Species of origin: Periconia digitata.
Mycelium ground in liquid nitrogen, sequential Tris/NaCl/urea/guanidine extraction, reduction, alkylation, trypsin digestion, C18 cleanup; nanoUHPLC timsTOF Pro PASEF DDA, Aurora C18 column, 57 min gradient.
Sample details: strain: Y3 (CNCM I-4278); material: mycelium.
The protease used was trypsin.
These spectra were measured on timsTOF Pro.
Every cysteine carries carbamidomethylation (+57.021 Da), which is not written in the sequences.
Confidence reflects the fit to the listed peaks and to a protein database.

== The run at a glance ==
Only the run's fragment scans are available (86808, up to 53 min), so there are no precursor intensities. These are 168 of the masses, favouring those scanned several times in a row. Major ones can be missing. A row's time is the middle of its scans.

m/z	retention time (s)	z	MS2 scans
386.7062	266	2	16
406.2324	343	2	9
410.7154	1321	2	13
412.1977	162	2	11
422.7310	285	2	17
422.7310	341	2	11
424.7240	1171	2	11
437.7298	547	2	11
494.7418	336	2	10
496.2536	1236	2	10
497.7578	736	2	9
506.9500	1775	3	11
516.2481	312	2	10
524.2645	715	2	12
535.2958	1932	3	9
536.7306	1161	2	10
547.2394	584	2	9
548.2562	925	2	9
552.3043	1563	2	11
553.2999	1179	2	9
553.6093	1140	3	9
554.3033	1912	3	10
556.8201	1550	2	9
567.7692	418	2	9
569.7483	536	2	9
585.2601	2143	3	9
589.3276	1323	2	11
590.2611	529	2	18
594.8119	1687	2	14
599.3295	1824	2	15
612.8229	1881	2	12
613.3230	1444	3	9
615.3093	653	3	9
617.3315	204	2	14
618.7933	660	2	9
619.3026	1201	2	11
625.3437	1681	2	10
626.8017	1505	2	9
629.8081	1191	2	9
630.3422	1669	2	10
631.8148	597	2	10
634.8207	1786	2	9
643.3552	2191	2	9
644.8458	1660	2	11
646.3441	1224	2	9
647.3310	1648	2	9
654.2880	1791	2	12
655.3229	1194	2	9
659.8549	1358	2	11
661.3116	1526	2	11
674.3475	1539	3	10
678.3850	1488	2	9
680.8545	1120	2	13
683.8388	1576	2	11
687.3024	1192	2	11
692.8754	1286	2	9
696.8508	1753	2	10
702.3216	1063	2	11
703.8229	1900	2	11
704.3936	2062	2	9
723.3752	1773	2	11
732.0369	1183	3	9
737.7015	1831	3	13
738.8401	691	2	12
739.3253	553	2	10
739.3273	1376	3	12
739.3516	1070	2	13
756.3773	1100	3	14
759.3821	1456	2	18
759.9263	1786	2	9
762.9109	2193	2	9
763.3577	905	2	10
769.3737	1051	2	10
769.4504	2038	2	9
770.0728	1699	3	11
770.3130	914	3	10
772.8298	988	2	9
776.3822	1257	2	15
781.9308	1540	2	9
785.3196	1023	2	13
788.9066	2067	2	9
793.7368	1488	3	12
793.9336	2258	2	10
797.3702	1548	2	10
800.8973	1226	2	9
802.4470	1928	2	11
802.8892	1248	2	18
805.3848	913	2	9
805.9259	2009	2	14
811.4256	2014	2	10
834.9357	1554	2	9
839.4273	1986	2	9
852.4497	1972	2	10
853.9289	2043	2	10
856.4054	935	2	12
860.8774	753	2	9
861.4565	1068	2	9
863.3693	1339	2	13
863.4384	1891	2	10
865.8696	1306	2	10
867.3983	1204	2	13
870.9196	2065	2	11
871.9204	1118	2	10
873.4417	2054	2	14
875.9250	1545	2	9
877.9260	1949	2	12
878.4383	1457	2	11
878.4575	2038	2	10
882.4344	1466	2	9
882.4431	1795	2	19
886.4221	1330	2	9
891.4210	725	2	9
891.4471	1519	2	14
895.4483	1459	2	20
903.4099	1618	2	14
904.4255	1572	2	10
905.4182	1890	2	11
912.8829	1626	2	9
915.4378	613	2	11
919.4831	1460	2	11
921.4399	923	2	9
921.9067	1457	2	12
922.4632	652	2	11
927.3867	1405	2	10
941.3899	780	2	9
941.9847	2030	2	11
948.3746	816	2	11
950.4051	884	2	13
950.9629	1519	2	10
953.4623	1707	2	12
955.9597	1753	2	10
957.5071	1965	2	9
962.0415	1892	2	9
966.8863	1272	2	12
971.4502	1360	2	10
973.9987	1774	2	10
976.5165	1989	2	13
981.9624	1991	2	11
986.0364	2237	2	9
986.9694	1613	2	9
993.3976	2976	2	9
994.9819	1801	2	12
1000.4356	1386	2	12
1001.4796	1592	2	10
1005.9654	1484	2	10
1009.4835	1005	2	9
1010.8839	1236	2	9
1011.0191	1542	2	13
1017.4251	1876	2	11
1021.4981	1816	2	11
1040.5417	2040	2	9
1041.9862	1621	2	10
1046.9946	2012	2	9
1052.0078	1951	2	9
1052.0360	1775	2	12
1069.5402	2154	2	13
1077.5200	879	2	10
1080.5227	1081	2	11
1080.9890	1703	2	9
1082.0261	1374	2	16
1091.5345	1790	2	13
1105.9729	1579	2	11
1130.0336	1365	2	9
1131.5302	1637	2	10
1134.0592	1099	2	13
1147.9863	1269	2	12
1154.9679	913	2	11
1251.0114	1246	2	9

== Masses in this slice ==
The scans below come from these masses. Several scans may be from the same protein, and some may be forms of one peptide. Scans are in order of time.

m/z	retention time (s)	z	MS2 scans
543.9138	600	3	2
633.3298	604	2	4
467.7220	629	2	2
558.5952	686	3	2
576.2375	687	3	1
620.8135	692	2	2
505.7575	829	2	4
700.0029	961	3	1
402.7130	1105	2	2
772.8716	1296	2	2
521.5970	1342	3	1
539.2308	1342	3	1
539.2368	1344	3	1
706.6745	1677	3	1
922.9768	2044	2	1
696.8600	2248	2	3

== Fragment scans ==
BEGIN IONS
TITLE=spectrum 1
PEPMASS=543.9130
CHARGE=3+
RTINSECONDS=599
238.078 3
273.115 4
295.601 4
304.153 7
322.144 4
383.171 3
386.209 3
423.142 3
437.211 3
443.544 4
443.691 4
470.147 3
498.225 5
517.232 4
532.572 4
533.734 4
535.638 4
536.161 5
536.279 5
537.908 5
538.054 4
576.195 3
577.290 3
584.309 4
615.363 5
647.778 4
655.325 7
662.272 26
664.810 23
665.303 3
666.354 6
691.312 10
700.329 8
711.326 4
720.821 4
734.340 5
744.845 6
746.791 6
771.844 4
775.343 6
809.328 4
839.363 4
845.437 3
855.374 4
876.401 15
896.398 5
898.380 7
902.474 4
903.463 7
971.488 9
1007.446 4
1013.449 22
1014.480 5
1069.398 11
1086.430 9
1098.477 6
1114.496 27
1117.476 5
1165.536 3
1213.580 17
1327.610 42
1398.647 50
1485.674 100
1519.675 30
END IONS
Annotation: y2 +ER = 304.153, y5 +NED = 662.272, y6 +I = 775.343, y7 +T = 876.401, y8 +H = 1013.449, y9 +T = 1114.496, y10 +V = 1213.580, y11 +N = 1327.610, y12 +A = 1398.647, y13 +S = 1485.674, b9 = 855.374, y12-NH3^2+ = 691.312, y13-H2O^2+ = 734.340, b6-H2O = 498.225, parent-H2O^3+ = 537.908, int SAN = 273.115
Match: GSSANVTHTINEDER
Estimated probability: 99%

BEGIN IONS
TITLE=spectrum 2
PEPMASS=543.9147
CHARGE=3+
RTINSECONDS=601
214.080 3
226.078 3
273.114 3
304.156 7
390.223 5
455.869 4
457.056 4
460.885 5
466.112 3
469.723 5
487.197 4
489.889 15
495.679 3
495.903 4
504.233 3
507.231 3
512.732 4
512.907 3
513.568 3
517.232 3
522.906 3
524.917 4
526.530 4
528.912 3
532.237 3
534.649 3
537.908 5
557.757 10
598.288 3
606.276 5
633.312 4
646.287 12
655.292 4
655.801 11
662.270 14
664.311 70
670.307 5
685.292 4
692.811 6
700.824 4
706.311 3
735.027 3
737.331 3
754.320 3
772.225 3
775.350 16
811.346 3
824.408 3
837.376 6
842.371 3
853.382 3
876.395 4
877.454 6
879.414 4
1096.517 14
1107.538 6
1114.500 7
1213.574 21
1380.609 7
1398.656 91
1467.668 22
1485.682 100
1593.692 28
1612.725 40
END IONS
The same precursor as scan 1 and at about the same time. Shared peaks include that scan's y2, y5, y6, y7, y9, y10, y12 and y13.
Annotation: y2 +ER = 304.156, y5 +NED = 662.270, y6 +I = 775.350, y7 +T = 876.395, y8^2+ +H = 507.231, y9 +T = 1114.500, y9^2+ = 557.757, y10 +V = 1213.574, y11^2+ +N = 664.311, y12 +A = 1398.656, y13 +S = 1485.682, b12^2+ = 606.276, y10-H2O^2+ = 598.288, y11-NH3^2+ = 655.801, y13-H2O = 1467.668, b3-H2O = 214.080, b9-H2O = 837.376, b13-NH3^2+ = 655.292, parent-H2O^3+ = 537.908
Match: GSSANVTHTINEDER
Estimated probability: 99%

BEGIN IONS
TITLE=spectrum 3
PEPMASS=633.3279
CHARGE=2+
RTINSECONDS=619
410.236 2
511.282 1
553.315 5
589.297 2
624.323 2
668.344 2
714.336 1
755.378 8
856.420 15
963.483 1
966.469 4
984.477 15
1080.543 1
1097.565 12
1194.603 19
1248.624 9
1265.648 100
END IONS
Annotation: y4 = 553.315, y5 +D = 668.344, y6 +S = 755.378, y7 +T = 856.420, y8 +Q = 984.477, y9 +L = 1097.565, y10 +P = 1194.603, b4 = 410.236, b5 +T = 511.282, b9 = 963.483, y8-H2O = 966.469, y9-NH3 = 1080.543, y10-NH3^2+ = 589.297, parent-H2O^2+ = 624.323, parent = 1265.648
Match: APLQTSDLHQR
Estimated probability: 99%

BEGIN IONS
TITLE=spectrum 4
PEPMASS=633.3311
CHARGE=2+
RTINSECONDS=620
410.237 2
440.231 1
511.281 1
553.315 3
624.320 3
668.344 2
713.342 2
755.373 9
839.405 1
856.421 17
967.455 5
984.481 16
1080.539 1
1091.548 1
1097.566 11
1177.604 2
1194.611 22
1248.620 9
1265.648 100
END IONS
The same precursor as scan 3 and at about the same time. Recurring here: scan 3's b5, y4, y5, y6, y7, y8, y9 and y10.
Annotation: y3 +HQR = 440.231, y4 +L = 553.315, y5 +D = 668.344, y6 +S = 755.373, y7 +T = 856.421, y8 +Q = 984.481, y9 +L = 1097.566, y10 +P = 1194.611, b4 = 410.237, b5 +T = 511.281, b7 +SD = 713.342, b10 +LHQ = 1091.548, y7-NH3 = 839.405, y8-NH3 = 967.455, y9-NH3 = 1080.539, y10-NH3 = 1177.604, parent-H2O^2+ = 624.320, parent = 1265.648
Match: APLQTSDLHQR
Estimated probability: 99%

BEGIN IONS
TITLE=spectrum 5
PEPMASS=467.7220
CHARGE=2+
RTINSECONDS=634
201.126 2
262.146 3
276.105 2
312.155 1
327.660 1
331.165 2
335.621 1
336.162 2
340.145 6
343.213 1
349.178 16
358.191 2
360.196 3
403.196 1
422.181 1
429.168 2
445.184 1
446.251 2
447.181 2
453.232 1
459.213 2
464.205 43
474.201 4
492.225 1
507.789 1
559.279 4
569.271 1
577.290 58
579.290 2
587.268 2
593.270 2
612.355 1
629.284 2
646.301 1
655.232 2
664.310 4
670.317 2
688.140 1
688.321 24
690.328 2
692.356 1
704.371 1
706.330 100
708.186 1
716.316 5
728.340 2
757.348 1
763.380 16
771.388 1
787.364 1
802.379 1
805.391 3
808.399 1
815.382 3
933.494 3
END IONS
Annotation: y2 +SR = 262.146, y3 +S = 349.178, y4 +D = 464.205, y5 +L = 577.290, y6 +E = 706.330, y7 +V = 805.391, y7^2+ = 403.196, y3-H2O = 331.165, y4-NH3 = 447.181, y5-H2O = 559.279, y6-H2O = 688.321, b3-H2O = 340.145, b4-H2O = 453.232, a2 = 201.126, parent-NH3^2+ = 459.213, int ELDS = 445.184
Match: EVELDSSR
Estimated probability: 99%

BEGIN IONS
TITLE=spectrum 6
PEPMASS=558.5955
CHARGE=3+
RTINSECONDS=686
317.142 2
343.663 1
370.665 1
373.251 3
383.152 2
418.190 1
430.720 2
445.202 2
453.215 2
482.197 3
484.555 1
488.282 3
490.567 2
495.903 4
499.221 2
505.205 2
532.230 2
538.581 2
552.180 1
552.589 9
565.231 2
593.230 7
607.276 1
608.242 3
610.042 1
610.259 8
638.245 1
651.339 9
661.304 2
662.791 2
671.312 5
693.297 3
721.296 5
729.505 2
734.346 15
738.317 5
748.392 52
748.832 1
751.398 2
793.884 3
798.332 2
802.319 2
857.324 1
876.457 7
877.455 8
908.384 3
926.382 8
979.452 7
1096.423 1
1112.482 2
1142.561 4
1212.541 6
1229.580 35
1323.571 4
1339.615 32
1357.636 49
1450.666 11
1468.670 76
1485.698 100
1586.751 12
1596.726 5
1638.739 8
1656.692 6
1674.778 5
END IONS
Annotation: y3 +VVR = 373.251, y4 +D = 488.282, y5 +Y = 651.339, y6 +P = 748.392, y7 +Q = 876.457, y9 +EH = 1142.561, y10 +S = 1229.580, y11 +Q = 1357.636, y11^3+ = 453.215, y12 +Q = 1485.698, y12^3+ = 495.903, y13 +T = 1586.751, y13^2+ = 793.884, b3 +STQ = 317.142, b4 +Q = 445.202, b5 +S = 532.230, b7 +EH = 798.332, b8 +Q = 926.382, y10-NH3 = 1212.541, y11-H2O = 1339.615, y12-NH3 = 1468.670, y12-H2O^2+ = 734.346, b8-H2O = 908.384, parent-H2O^3+ = 552.589, int QSEH = 482.197, y7 iso1 = 877.455
Match: STQQSEHQPYDVVR
Estimated probability: 99%

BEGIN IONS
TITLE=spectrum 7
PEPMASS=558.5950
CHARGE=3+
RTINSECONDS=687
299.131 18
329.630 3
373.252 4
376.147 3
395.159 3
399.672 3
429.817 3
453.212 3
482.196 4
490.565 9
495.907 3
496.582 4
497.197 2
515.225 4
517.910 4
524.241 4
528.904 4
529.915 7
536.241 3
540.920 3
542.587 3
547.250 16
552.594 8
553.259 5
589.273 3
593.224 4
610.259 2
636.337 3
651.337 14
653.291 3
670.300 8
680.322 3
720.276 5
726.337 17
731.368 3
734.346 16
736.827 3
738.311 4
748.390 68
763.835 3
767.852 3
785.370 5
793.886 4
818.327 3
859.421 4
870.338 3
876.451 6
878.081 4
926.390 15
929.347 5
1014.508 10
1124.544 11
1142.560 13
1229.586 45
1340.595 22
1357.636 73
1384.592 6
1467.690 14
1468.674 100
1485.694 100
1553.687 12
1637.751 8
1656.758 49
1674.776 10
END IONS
Same precursor as scan 6 and at about the same time. Recurring here: that scan's y6, y7, y9, y10, y11, y12, y12^3+ and y13^2+.
Annotation: y3 +VVR = 373.252, y5 +YD = 651.337, y6 +P = 748.390, y7 +Q = 876.451, y9 +EH = 1142.560, y10 +S = 1229.586, y11 +Q = 1357.636, y12 +Q = 1485.694, y12^3+ = 495.907, y13^2+ +T = 793.886, b7^2+ = 399.672, b8 +Q = 926.390, y6-NH3 = 731.368, y7-NH3 = 859.421, y9-H2O = 1124.544, y11-NH3 = 1340.595, y12-H2O = 1467.690, y12-NH3 = 1468.674, y12-H2O^2+ = 734.346, y13-NH3^2+ = 785.370, b3-H2O = 299.131, parent-H2O^3+ = 552.594, int PYD = 376.147, int QSEH = 482.196
Match: STQQSEHQPYDVVR
Estimated probability: 99%

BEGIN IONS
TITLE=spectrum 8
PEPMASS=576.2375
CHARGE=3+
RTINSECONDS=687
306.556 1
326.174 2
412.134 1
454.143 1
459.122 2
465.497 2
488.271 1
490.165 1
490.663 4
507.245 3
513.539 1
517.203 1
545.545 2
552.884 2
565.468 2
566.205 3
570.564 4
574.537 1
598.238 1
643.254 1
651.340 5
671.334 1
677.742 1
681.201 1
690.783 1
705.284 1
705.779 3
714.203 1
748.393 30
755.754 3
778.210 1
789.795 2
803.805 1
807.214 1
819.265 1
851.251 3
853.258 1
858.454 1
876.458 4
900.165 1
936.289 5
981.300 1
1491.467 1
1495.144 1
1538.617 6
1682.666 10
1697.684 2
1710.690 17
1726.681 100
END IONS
Compared with scan 6, the neutral mass is about 52.93 Da heavier. The peaks in common include that scan's y5, y6 and y7. Shifted by that mass: scan 6's b7 to 851.251, y12 to 1538.617.
Annotation: y5 = 651.340, y5^2+ = 326.174, y6 +P = 748.393, y7 +Q = 876.458, y9^2+ +E[Cation:Fe]H = 598.238, y11^2+ +QS = 705.779, y12 +Q = 1538.617, b6 = 714.203, b7 +H = 851.251, b8^2+ +Q = 490.165, b11^2+ +PYD = 677.742, y7-H2O = 858.454, parent-NH3^3+ = 570.564
Match: STQQSEHQPYDVVR with an iron(III) ion in place of three protons (+52.911 Da); the site is not settled
Estimated probability: 90%

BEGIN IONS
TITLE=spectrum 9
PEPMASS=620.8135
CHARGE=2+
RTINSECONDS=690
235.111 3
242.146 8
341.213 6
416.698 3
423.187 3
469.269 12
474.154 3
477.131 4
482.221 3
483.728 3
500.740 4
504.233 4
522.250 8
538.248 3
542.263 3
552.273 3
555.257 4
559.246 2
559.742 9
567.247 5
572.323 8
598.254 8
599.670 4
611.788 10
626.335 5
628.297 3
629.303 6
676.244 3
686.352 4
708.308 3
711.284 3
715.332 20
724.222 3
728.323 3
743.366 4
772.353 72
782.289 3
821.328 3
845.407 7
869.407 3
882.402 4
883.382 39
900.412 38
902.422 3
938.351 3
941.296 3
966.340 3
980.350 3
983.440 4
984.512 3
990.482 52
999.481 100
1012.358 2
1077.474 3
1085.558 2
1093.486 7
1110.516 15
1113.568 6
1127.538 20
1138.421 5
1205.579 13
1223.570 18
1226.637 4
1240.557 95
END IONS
Annotation: y6 = 628.297, y7 +S = 715.332, y8 +G = 772.353, y9 +Q = 900.412, y10 +V = 999.481, y11 +Q = 1127.538, b2 +IQ = 242.146, b3 +V = 341.213, b4 +Q = 469.269, b10 = 984.512, b11 +T = 1085.558, y9-H2O = 882.402, y9-NH3 = 883.382, y11-NH3 = 1110.516, y11-H2O^2+ = 555.257
Match: IQVQGSSANVTH
Estimated probability: 99%

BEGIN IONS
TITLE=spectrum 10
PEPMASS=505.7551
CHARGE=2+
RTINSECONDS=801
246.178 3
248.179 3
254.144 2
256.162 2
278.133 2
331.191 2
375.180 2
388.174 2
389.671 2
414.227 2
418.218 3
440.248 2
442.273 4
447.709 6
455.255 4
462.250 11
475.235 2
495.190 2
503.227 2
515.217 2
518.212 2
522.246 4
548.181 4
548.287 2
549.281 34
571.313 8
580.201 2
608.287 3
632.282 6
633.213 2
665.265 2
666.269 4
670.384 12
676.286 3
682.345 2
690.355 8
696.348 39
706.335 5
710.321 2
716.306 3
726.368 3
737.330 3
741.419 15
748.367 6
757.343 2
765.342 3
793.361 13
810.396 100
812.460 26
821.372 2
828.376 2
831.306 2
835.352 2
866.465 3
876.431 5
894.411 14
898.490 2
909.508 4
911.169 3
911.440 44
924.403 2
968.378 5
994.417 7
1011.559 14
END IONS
Annotation: y2 +VK = 246.178, y4 +TD = 462.250, y5 +S = 549.281, y6 +F = 696.348, y7 +N = 810.396, y8 +T = 911.440, y7-NH3 = 793.361, y8-NH3 = 894.411, y8-NH3^2+ = 447.709
Match: VTNFSTDVK
Estimated probability: 99%

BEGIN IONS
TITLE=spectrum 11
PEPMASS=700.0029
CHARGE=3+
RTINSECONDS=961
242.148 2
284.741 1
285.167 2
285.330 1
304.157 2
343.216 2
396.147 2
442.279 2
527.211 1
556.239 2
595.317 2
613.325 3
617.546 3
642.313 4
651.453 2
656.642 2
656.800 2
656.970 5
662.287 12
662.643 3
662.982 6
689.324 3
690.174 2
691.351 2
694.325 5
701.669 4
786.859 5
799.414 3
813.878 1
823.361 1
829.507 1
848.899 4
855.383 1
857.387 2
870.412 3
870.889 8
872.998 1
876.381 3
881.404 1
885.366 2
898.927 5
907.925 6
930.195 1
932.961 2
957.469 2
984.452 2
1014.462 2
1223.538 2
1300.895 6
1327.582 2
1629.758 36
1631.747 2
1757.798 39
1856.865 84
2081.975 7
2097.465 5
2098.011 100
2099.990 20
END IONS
Against scan 9, this peptide measures about 857.37 Da heavier. Shared peaks include scan 9's b2. Moved by the same mass: scan 9's y8 to 1629.758 (y15 here), y9 to 1757.798 (y16 here), y10 to 1856.865 (y17 here).
Annotation: y2 +ER = 304.157, y14^2+ = 786.859, y15 +G = 1629.758, y16 +Q = 1757.798, y17 +V = 1856.865, b2 +IQ = 242.148, b6 = 613.325, y16-NH3^2+ = 870.889, y18-NH3^2+ = 984.452, b6-H2O = 595.317, parent-NH3^3+ = 694.325, parent = 2098.011
Match: IQVQGSSANVTHTINEDER
Estimated probability: 90%

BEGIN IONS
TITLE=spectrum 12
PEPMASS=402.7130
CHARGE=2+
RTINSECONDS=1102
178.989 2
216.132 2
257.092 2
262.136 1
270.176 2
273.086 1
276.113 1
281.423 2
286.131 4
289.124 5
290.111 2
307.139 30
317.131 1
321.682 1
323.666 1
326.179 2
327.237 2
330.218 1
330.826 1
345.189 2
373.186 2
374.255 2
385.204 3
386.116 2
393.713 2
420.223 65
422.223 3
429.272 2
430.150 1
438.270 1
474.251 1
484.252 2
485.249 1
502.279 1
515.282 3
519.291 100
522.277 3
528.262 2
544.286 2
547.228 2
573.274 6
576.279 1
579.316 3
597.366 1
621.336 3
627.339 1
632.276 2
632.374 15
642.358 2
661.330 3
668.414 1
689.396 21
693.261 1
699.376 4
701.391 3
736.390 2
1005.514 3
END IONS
Annotation: y2 +CK = 307.139, y3 +L = 420.223, y4 +V = 519.291, y5 +L = 632.374, y6 +G = 689.396, b4 = 385.204, y2-NH3 = 290.111, parent-H2O^2+ = 393.713, int GLV = 270.176, int VLC = 373.186
Match: DGLVLCK
Estimated probability: 99%

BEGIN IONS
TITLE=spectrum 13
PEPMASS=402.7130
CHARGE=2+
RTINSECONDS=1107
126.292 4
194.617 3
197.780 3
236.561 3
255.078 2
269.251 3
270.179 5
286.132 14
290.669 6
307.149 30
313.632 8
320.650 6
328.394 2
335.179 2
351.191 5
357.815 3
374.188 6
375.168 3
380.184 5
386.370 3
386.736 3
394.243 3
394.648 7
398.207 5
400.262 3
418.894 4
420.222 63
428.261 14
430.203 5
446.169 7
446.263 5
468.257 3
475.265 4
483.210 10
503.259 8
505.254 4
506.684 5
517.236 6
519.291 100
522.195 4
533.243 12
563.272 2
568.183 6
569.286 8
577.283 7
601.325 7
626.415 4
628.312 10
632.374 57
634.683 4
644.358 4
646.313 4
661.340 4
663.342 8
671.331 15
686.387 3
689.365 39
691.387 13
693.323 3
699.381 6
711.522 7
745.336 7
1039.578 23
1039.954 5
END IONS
The same precursor as scan 12 and at about the same time. Recurring here: that scan's y3, y4 and y5.
Annotation: y2 +CK = 307.149, y3 +L = 420.222, y4 +V = 519.291, y5 +L = 632.374, int GLV = 270.179
Match: DGLVLCK
Estimated probability: 85%

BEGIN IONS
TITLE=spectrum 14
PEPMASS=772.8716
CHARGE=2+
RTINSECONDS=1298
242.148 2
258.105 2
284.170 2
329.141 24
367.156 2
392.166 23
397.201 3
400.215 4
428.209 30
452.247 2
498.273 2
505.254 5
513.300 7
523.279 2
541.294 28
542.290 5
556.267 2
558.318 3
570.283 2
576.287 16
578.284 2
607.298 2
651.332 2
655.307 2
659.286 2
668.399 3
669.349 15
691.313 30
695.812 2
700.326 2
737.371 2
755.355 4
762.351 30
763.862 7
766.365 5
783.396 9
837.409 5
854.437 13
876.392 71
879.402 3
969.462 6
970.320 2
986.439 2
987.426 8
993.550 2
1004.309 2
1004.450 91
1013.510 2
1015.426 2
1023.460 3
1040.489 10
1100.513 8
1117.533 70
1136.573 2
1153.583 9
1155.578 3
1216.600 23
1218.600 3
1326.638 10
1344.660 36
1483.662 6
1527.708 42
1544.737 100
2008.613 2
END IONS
Annotation: y3 +GCR = 392.166, y4 +L = 505.254, y5 +A = 576.287, y6 +D = 691.313, y7 +A = 762.351, y8 +N = 876.392, y9 +Q = 1004.450, y10 +L = 1117.533, y11 +V = 1216.600, y12 +Q = 1344.660, b3 +AEQ = 329.141, b4 +V = 428.209, b5 +L = 541.294, b6 +Q = 669.349, b7 +N = 783.396, b8 +A = 854.437, b9 +D = 969.462, b10 +A = 1040.489, b11 +L = 1153.583, y9-H2O = 986.439, y9-NH3 = 987.426, y10-NH3 = 1100.513, y12-H2O = 1326.638, b5-H2O = 523.279, b6-H2O = 651.332, b7-NH3 = 766.365, b8-NH3 = 837.409, b10-NH3 = 1023.460, b11-NH3 = 1136.573, a4 = 400.215, a5 = 513.300, parent-H2O^2+ = 763.862, parent = 1544.737, int LQ = 242.148, int EQ = 258.105
Match: AEQVLQNADALGCR
Estimated probability: 99%

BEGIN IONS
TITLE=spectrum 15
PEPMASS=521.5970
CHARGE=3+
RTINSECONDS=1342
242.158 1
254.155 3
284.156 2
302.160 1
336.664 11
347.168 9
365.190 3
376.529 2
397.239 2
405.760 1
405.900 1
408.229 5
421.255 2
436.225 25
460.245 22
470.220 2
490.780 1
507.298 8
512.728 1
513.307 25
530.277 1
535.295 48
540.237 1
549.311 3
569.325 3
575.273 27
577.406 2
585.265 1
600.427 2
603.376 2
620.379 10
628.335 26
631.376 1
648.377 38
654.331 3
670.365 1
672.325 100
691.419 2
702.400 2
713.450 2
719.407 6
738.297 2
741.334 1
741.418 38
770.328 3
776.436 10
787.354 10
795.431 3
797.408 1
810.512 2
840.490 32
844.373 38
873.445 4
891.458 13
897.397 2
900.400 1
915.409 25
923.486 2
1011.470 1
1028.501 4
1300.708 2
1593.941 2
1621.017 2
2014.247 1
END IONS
Annotation: y3 +GDR = 347.168, y4 +I = 460.245, y5 +D = 575.273, y6 +P = 672.325, y6^2+ = 336.664, y7 +D = 787.354, y8 +G = 844.373, y9 +A = 915.409, y10 +L = 1028.501, b3 +HIN = 365.190, b4 +A = 436.225, b5 +V = 535.295, b6 +L = 648.377, b7 +A = 719.407, b8 +G = 776.436, b9 +D = 891.458, y7-NH3 = 770.328, y9-H2O = 897.397, y10-NH3 = 1011.470, b9-H2O = 873.445, a4 = 408.229, a5 = 507.298, a6 = 620.379, a7 = 691.419
Match: HINAVLAGDPDIGDR
Estimated probability: 99%
Probable second peptide in the scan: TTVLDPIQR (2+, m/z 521.79): y4 = 513.307, b5 = 530.277, y5 = 628.335, y6 = 741.418, y7 = 840.490

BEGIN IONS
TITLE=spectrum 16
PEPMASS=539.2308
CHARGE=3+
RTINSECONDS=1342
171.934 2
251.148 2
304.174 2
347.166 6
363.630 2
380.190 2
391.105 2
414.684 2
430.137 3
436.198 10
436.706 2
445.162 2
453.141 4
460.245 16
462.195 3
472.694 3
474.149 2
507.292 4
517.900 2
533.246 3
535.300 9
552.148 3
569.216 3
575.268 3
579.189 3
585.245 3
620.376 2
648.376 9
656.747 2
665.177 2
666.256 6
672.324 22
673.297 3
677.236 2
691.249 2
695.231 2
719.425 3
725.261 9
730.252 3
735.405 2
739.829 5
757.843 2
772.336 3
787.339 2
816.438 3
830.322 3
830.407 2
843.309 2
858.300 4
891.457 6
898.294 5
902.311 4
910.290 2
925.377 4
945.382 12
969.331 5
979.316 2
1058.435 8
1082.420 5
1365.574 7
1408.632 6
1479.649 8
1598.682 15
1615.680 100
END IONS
Relative to scan 15, the neutral mass is about 52.90 Da heavier. Shared peaks include that scan's b5, b6, y3, y4, y5 and y6.
Annotation: y3 +GDR = 347.166, y4 +I = 460.245, y5 +D = 575.268, y6 +P = 672.324, y13 = 1365.574, y14^2+ +I = 739.829, b2 +HI = 251.148, b5 +NAV = 535.300, b6 +L = 648.376, b7 +A = 719.425, b9^2+ +GD[Cation:Fe] = 472.694, parent-H2O^3+ = 533.246
Match: HINAVLAGDPDIGDR + an iron(III) ion in place of three protons (+52.911 Da) (site open)
Estimated probability: 90%

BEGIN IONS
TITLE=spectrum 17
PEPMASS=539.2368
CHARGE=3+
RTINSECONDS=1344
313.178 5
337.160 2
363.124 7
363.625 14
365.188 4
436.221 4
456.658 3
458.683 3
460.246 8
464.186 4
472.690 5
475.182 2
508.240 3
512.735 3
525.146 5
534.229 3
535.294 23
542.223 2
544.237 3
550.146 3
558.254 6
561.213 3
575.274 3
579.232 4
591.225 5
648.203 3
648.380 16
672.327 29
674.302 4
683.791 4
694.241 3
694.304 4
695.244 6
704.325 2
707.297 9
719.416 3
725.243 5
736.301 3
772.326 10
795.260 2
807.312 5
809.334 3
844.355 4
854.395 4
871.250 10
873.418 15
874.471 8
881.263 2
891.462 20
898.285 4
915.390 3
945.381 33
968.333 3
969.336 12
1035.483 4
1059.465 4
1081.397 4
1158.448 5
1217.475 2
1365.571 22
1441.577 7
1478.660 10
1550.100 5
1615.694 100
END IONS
The same precursor as scan 16 and at about the same time. The peaks in common include scan 16's b5, b6, b7, b9^2+, y4, y5, y6 and y13.
Annotation: y4 = 460.246, y5 +D = 575.274, y6 +P = 672.327, y9 +AGD[Cation:Fe] = 968.333, y10 +L = 1081.397, y13 +NAV = 1365.571, y14 +I = 1478.660, b3 +HIN = 365.188, b4 +A = 436.221, b5 +V = 535.294, b6 +L = 648.380, b7 +A = 719.416, b9^2+ +GD[Cation:Fe] = 472.690, b14 = 1441.577, y5-NH3 = 558.254, b9-NH3^2+ = 464.186, parent = 1615.694
Match: HINAVLAGDPDIGDR with an iron(III) ion in place of three protons (+52.911 Da) (unlocalised)
Estimated probability: 90%

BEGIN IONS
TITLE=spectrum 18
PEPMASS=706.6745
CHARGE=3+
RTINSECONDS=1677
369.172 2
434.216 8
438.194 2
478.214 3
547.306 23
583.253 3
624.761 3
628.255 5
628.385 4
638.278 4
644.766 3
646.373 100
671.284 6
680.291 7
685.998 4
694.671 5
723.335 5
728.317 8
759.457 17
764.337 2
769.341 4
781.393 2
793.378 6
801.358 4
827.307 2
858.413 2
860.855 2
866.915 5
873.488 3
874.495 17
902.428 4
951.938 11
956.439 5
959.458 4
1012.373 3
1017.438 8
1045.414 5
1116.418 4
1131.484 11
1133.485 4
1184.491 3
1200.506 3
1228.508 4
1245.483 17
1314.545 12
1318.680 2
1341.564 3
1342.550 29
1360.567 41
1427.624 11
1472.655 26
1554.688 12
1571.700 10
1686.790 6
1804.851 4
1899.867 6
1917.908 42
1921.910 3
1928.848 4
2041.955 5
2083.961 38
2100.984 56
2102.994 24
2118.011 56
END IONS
Annotation: y4 = 434.216, y5 +I = 547.306, y6 +V = 646.373, y7 +I = 759.457, y8 +N = 873.488, y14^2+ = 793.378, y15^2+ +F = 866.915, y16^2+ +A = 902.428, y17 +N = 1917.908, y17^2+ = 959.458, b7 = 801.358, b9 +SE = 1017.438, b10 +N = 1131.484, b12^2+ +NN = 680.291, b13 +I = 1472.655, b14 +V = 1571.700, y15-NH3^2+ = 858.413, y17-H2O = 1899.867, b4-NH3 = 369.172, b11-NH3 = 1228.508, b12-H2O = 1341.564, b12-NH3 = 1342.550, b12-H2O^2+ = 671.284, b13-NH3^2+ = 728.317, b14-NH3 = 1554.688, parent = 2118.011
Match: SLNAFHMSENNNIVIESAK
Estimated probability: 99%

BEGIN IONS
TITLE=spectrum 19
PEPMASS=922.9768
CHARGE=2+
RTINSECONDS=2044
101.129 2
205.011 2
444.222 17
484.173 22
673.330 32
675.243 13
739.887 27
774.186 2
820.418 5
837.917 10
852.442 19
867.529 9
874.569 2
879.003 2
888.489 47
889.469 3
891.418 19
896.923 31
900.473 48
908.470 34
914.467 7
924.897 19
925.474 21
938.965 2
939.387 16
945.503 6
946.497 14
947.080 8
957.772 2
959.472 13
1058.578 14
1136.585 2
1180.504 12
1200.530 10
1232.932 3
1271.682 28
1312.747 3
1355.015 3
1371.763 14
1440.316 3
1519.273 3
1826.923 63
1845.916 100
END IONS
Annotation: y8 = 888.489, y9 +G = 945.503, y10 +I = 1058.578, y12 +VN = 1271.682, y16^2+ = 837.917, b7 = 673.330, b9 +NI = 900.473, parent-NH3^2+ = 914.467
Match: GIGCSVVNIGSGDIIEVR
Estimated probability: 90%

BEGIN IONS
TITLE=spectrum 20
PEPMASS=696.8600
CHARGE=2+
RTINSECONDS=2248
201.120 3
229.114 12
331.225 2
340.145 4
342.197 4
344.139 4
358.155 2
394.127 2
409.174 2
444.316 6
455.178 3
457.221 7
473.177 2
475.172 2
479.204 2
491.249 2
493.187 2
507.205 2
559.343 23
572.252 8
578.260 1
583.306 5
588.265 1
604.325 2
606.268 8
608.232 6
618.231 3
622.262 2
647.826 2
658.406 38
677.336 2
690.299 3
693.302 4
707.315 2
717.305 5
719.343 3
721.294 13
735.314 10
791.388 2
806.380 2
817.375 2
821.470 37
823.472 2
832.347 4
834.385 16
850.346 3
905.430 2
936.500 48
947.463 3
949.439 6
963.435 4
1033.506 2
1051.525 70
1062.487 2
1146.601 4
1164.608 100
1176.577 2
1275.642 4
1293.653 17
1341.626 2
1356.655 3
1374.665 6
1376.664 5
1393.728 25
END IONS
Annotation: y3 +IAK = 331.225, y4 +L = 444.316, y5 +D = 559.343, y6 +V = 658.406, y7 +Y = 821.470, y8 +D = 936.500, y9 +D = 1051.525, y10 +L = 1164.608, y11 +E = 1293.653, b2 +VE = 229.114, b3 +L = 342.197, b4 +D = 457.221, b5 +D = 572.252, b6 +Y = 735.314, b7 +V = 834.385, b9 +DL = 1062.487, y9-H2O = 1033.506, y10-H2O = 1146.601, y11-H2O = 1275.642, b6-H2O = 717.305, a2 = 201.120, a6 = 707.315, int YVDL = 491.249, int DDYV = 493.187, int LDDY = 507.205
Match: VELDDYVDLIAK
Estimated probability: 99%

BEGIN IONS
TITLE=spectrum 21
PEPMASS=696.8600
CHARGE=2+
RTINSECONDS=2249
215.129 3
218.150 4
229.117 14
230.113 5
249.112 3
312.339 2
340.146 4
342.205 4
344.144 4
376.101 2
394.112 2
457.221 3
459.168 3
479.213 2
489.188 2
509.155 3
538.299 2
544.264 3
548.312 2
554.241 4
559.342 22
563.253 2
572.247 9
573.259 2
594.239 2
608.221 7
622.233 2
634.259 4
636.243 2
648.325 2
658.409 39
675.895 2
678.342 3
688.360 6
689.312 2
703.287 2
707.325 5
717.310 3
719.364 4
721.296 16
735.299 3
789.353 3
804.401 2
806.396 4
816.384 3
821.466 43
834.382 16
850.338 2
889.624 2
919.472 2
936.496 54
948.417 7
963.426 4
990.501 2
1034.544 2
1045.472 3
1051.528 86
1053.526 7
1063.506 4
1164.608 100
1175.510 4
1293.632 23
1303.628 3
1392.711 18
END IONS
Same precursor as scan 20 and at about the same time. Recurring here: scan 20's b7, y5, y6, y7, y8, y9, y10 and y11.
Annotation: y2 +AK = 218.150, y5 +DLI = 559.342, y6 +V = 658.409, y7 +Y = 821.466, y8 +D = 936.496, y9 +D = 1051.528, y10 +L = 1164.608, y11 +E = 1293.632, b2 +VE = 229.117, b3 +L = 342.205, b4 +D = 457.221, b5 +D = 572.247, b7 +YV = 834.382, y8-NH3 = 919.472, b5-H2O = 554.241, b6-H2O = 717.310, b7-H2O = 816.384, parent-NH3^2+ = 688.360, parent = 1392.711, int LDD = 344.144
Match: VELDDYVDLIAK
Estimated probability: 99%

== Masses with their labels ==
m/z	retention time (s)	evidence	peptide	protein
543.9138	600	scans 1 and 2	GSSANVTHTINEDER	Fimbrin (A0A9W4XKY7)
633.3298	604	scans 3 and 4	APLQTSDLHQR	Fimbrin (A0A9W4XKY7)
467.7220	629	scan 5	EVELDSSR	Fimbrin (A0A9W4XKY7)
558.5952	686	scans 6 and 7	STQQSEHQPYDVVR	Fimbrin (A0A9W4XKY7)
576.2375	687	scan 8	STQQSEHQPYDVVR with an iron(III) ion in place of three protons (+52.911 Da); the site is not settled	Fimbrin (A0A9W4XKY7)
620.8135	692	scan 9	IQVQGSSANVTH	Fimbrin (A0A9W4XKY7)
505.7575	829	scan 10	VTNFSTDVK	Fimbrin (A0A9W4XKY7)
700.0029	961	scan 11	IQVQGSSANVTHTINEDER	Fimbrin (A0A9W4XKY7)
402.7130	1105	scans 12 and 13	DGLVLCK	Fimbrin (A0A9W4XKY7)
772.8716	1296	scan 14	AEQVLQNADALGCR	Fimbrin (A0A9W4XKY7)
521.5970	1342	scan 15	HINAVLAGDPDIGDR	Fimbrin (A0A9W4XKY7)
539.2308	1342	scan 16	HINAVLAGDPDIGDR with an iron(III) ion in place of three protons (+52.911 Da) (unlocalised)	Fimbrin (A0A9W4XKY7)
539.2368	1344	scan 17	HINAVLAGDPDIGDR with an iron(III) ion in place of three protons (+52.911 Da) (unlocalised)	Fimbrin (A0A9W4XKY7)
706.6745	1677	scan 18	SLNAFHMSENNNIVIESAK	Fimbrin (A0A9W4XKY7)
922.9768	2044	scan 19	GIGCSVVNIGSGDIIEVR	Fimbrin (A0A9W4XKY7)
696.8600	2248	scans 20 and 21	VELDDYVDLIAK	Fimbrin (A0A9W4XKY7)

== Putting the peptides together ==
- Scans 1, 2, 3, 4, 5, 6, 7, 8, 9, 10, 11, 12, 13, 14, 15, 16, 17, 18, 19, 20 and 21: 13 peptides of Fimbrin (PDIGIT_LOCUS8514, A0A9W4XKY7). These scans cover residues 77-90, 95-102, 104-115, 160-178, 184-198, 214-220, 244-280, 347-355 and 375-399 of its 686 residues.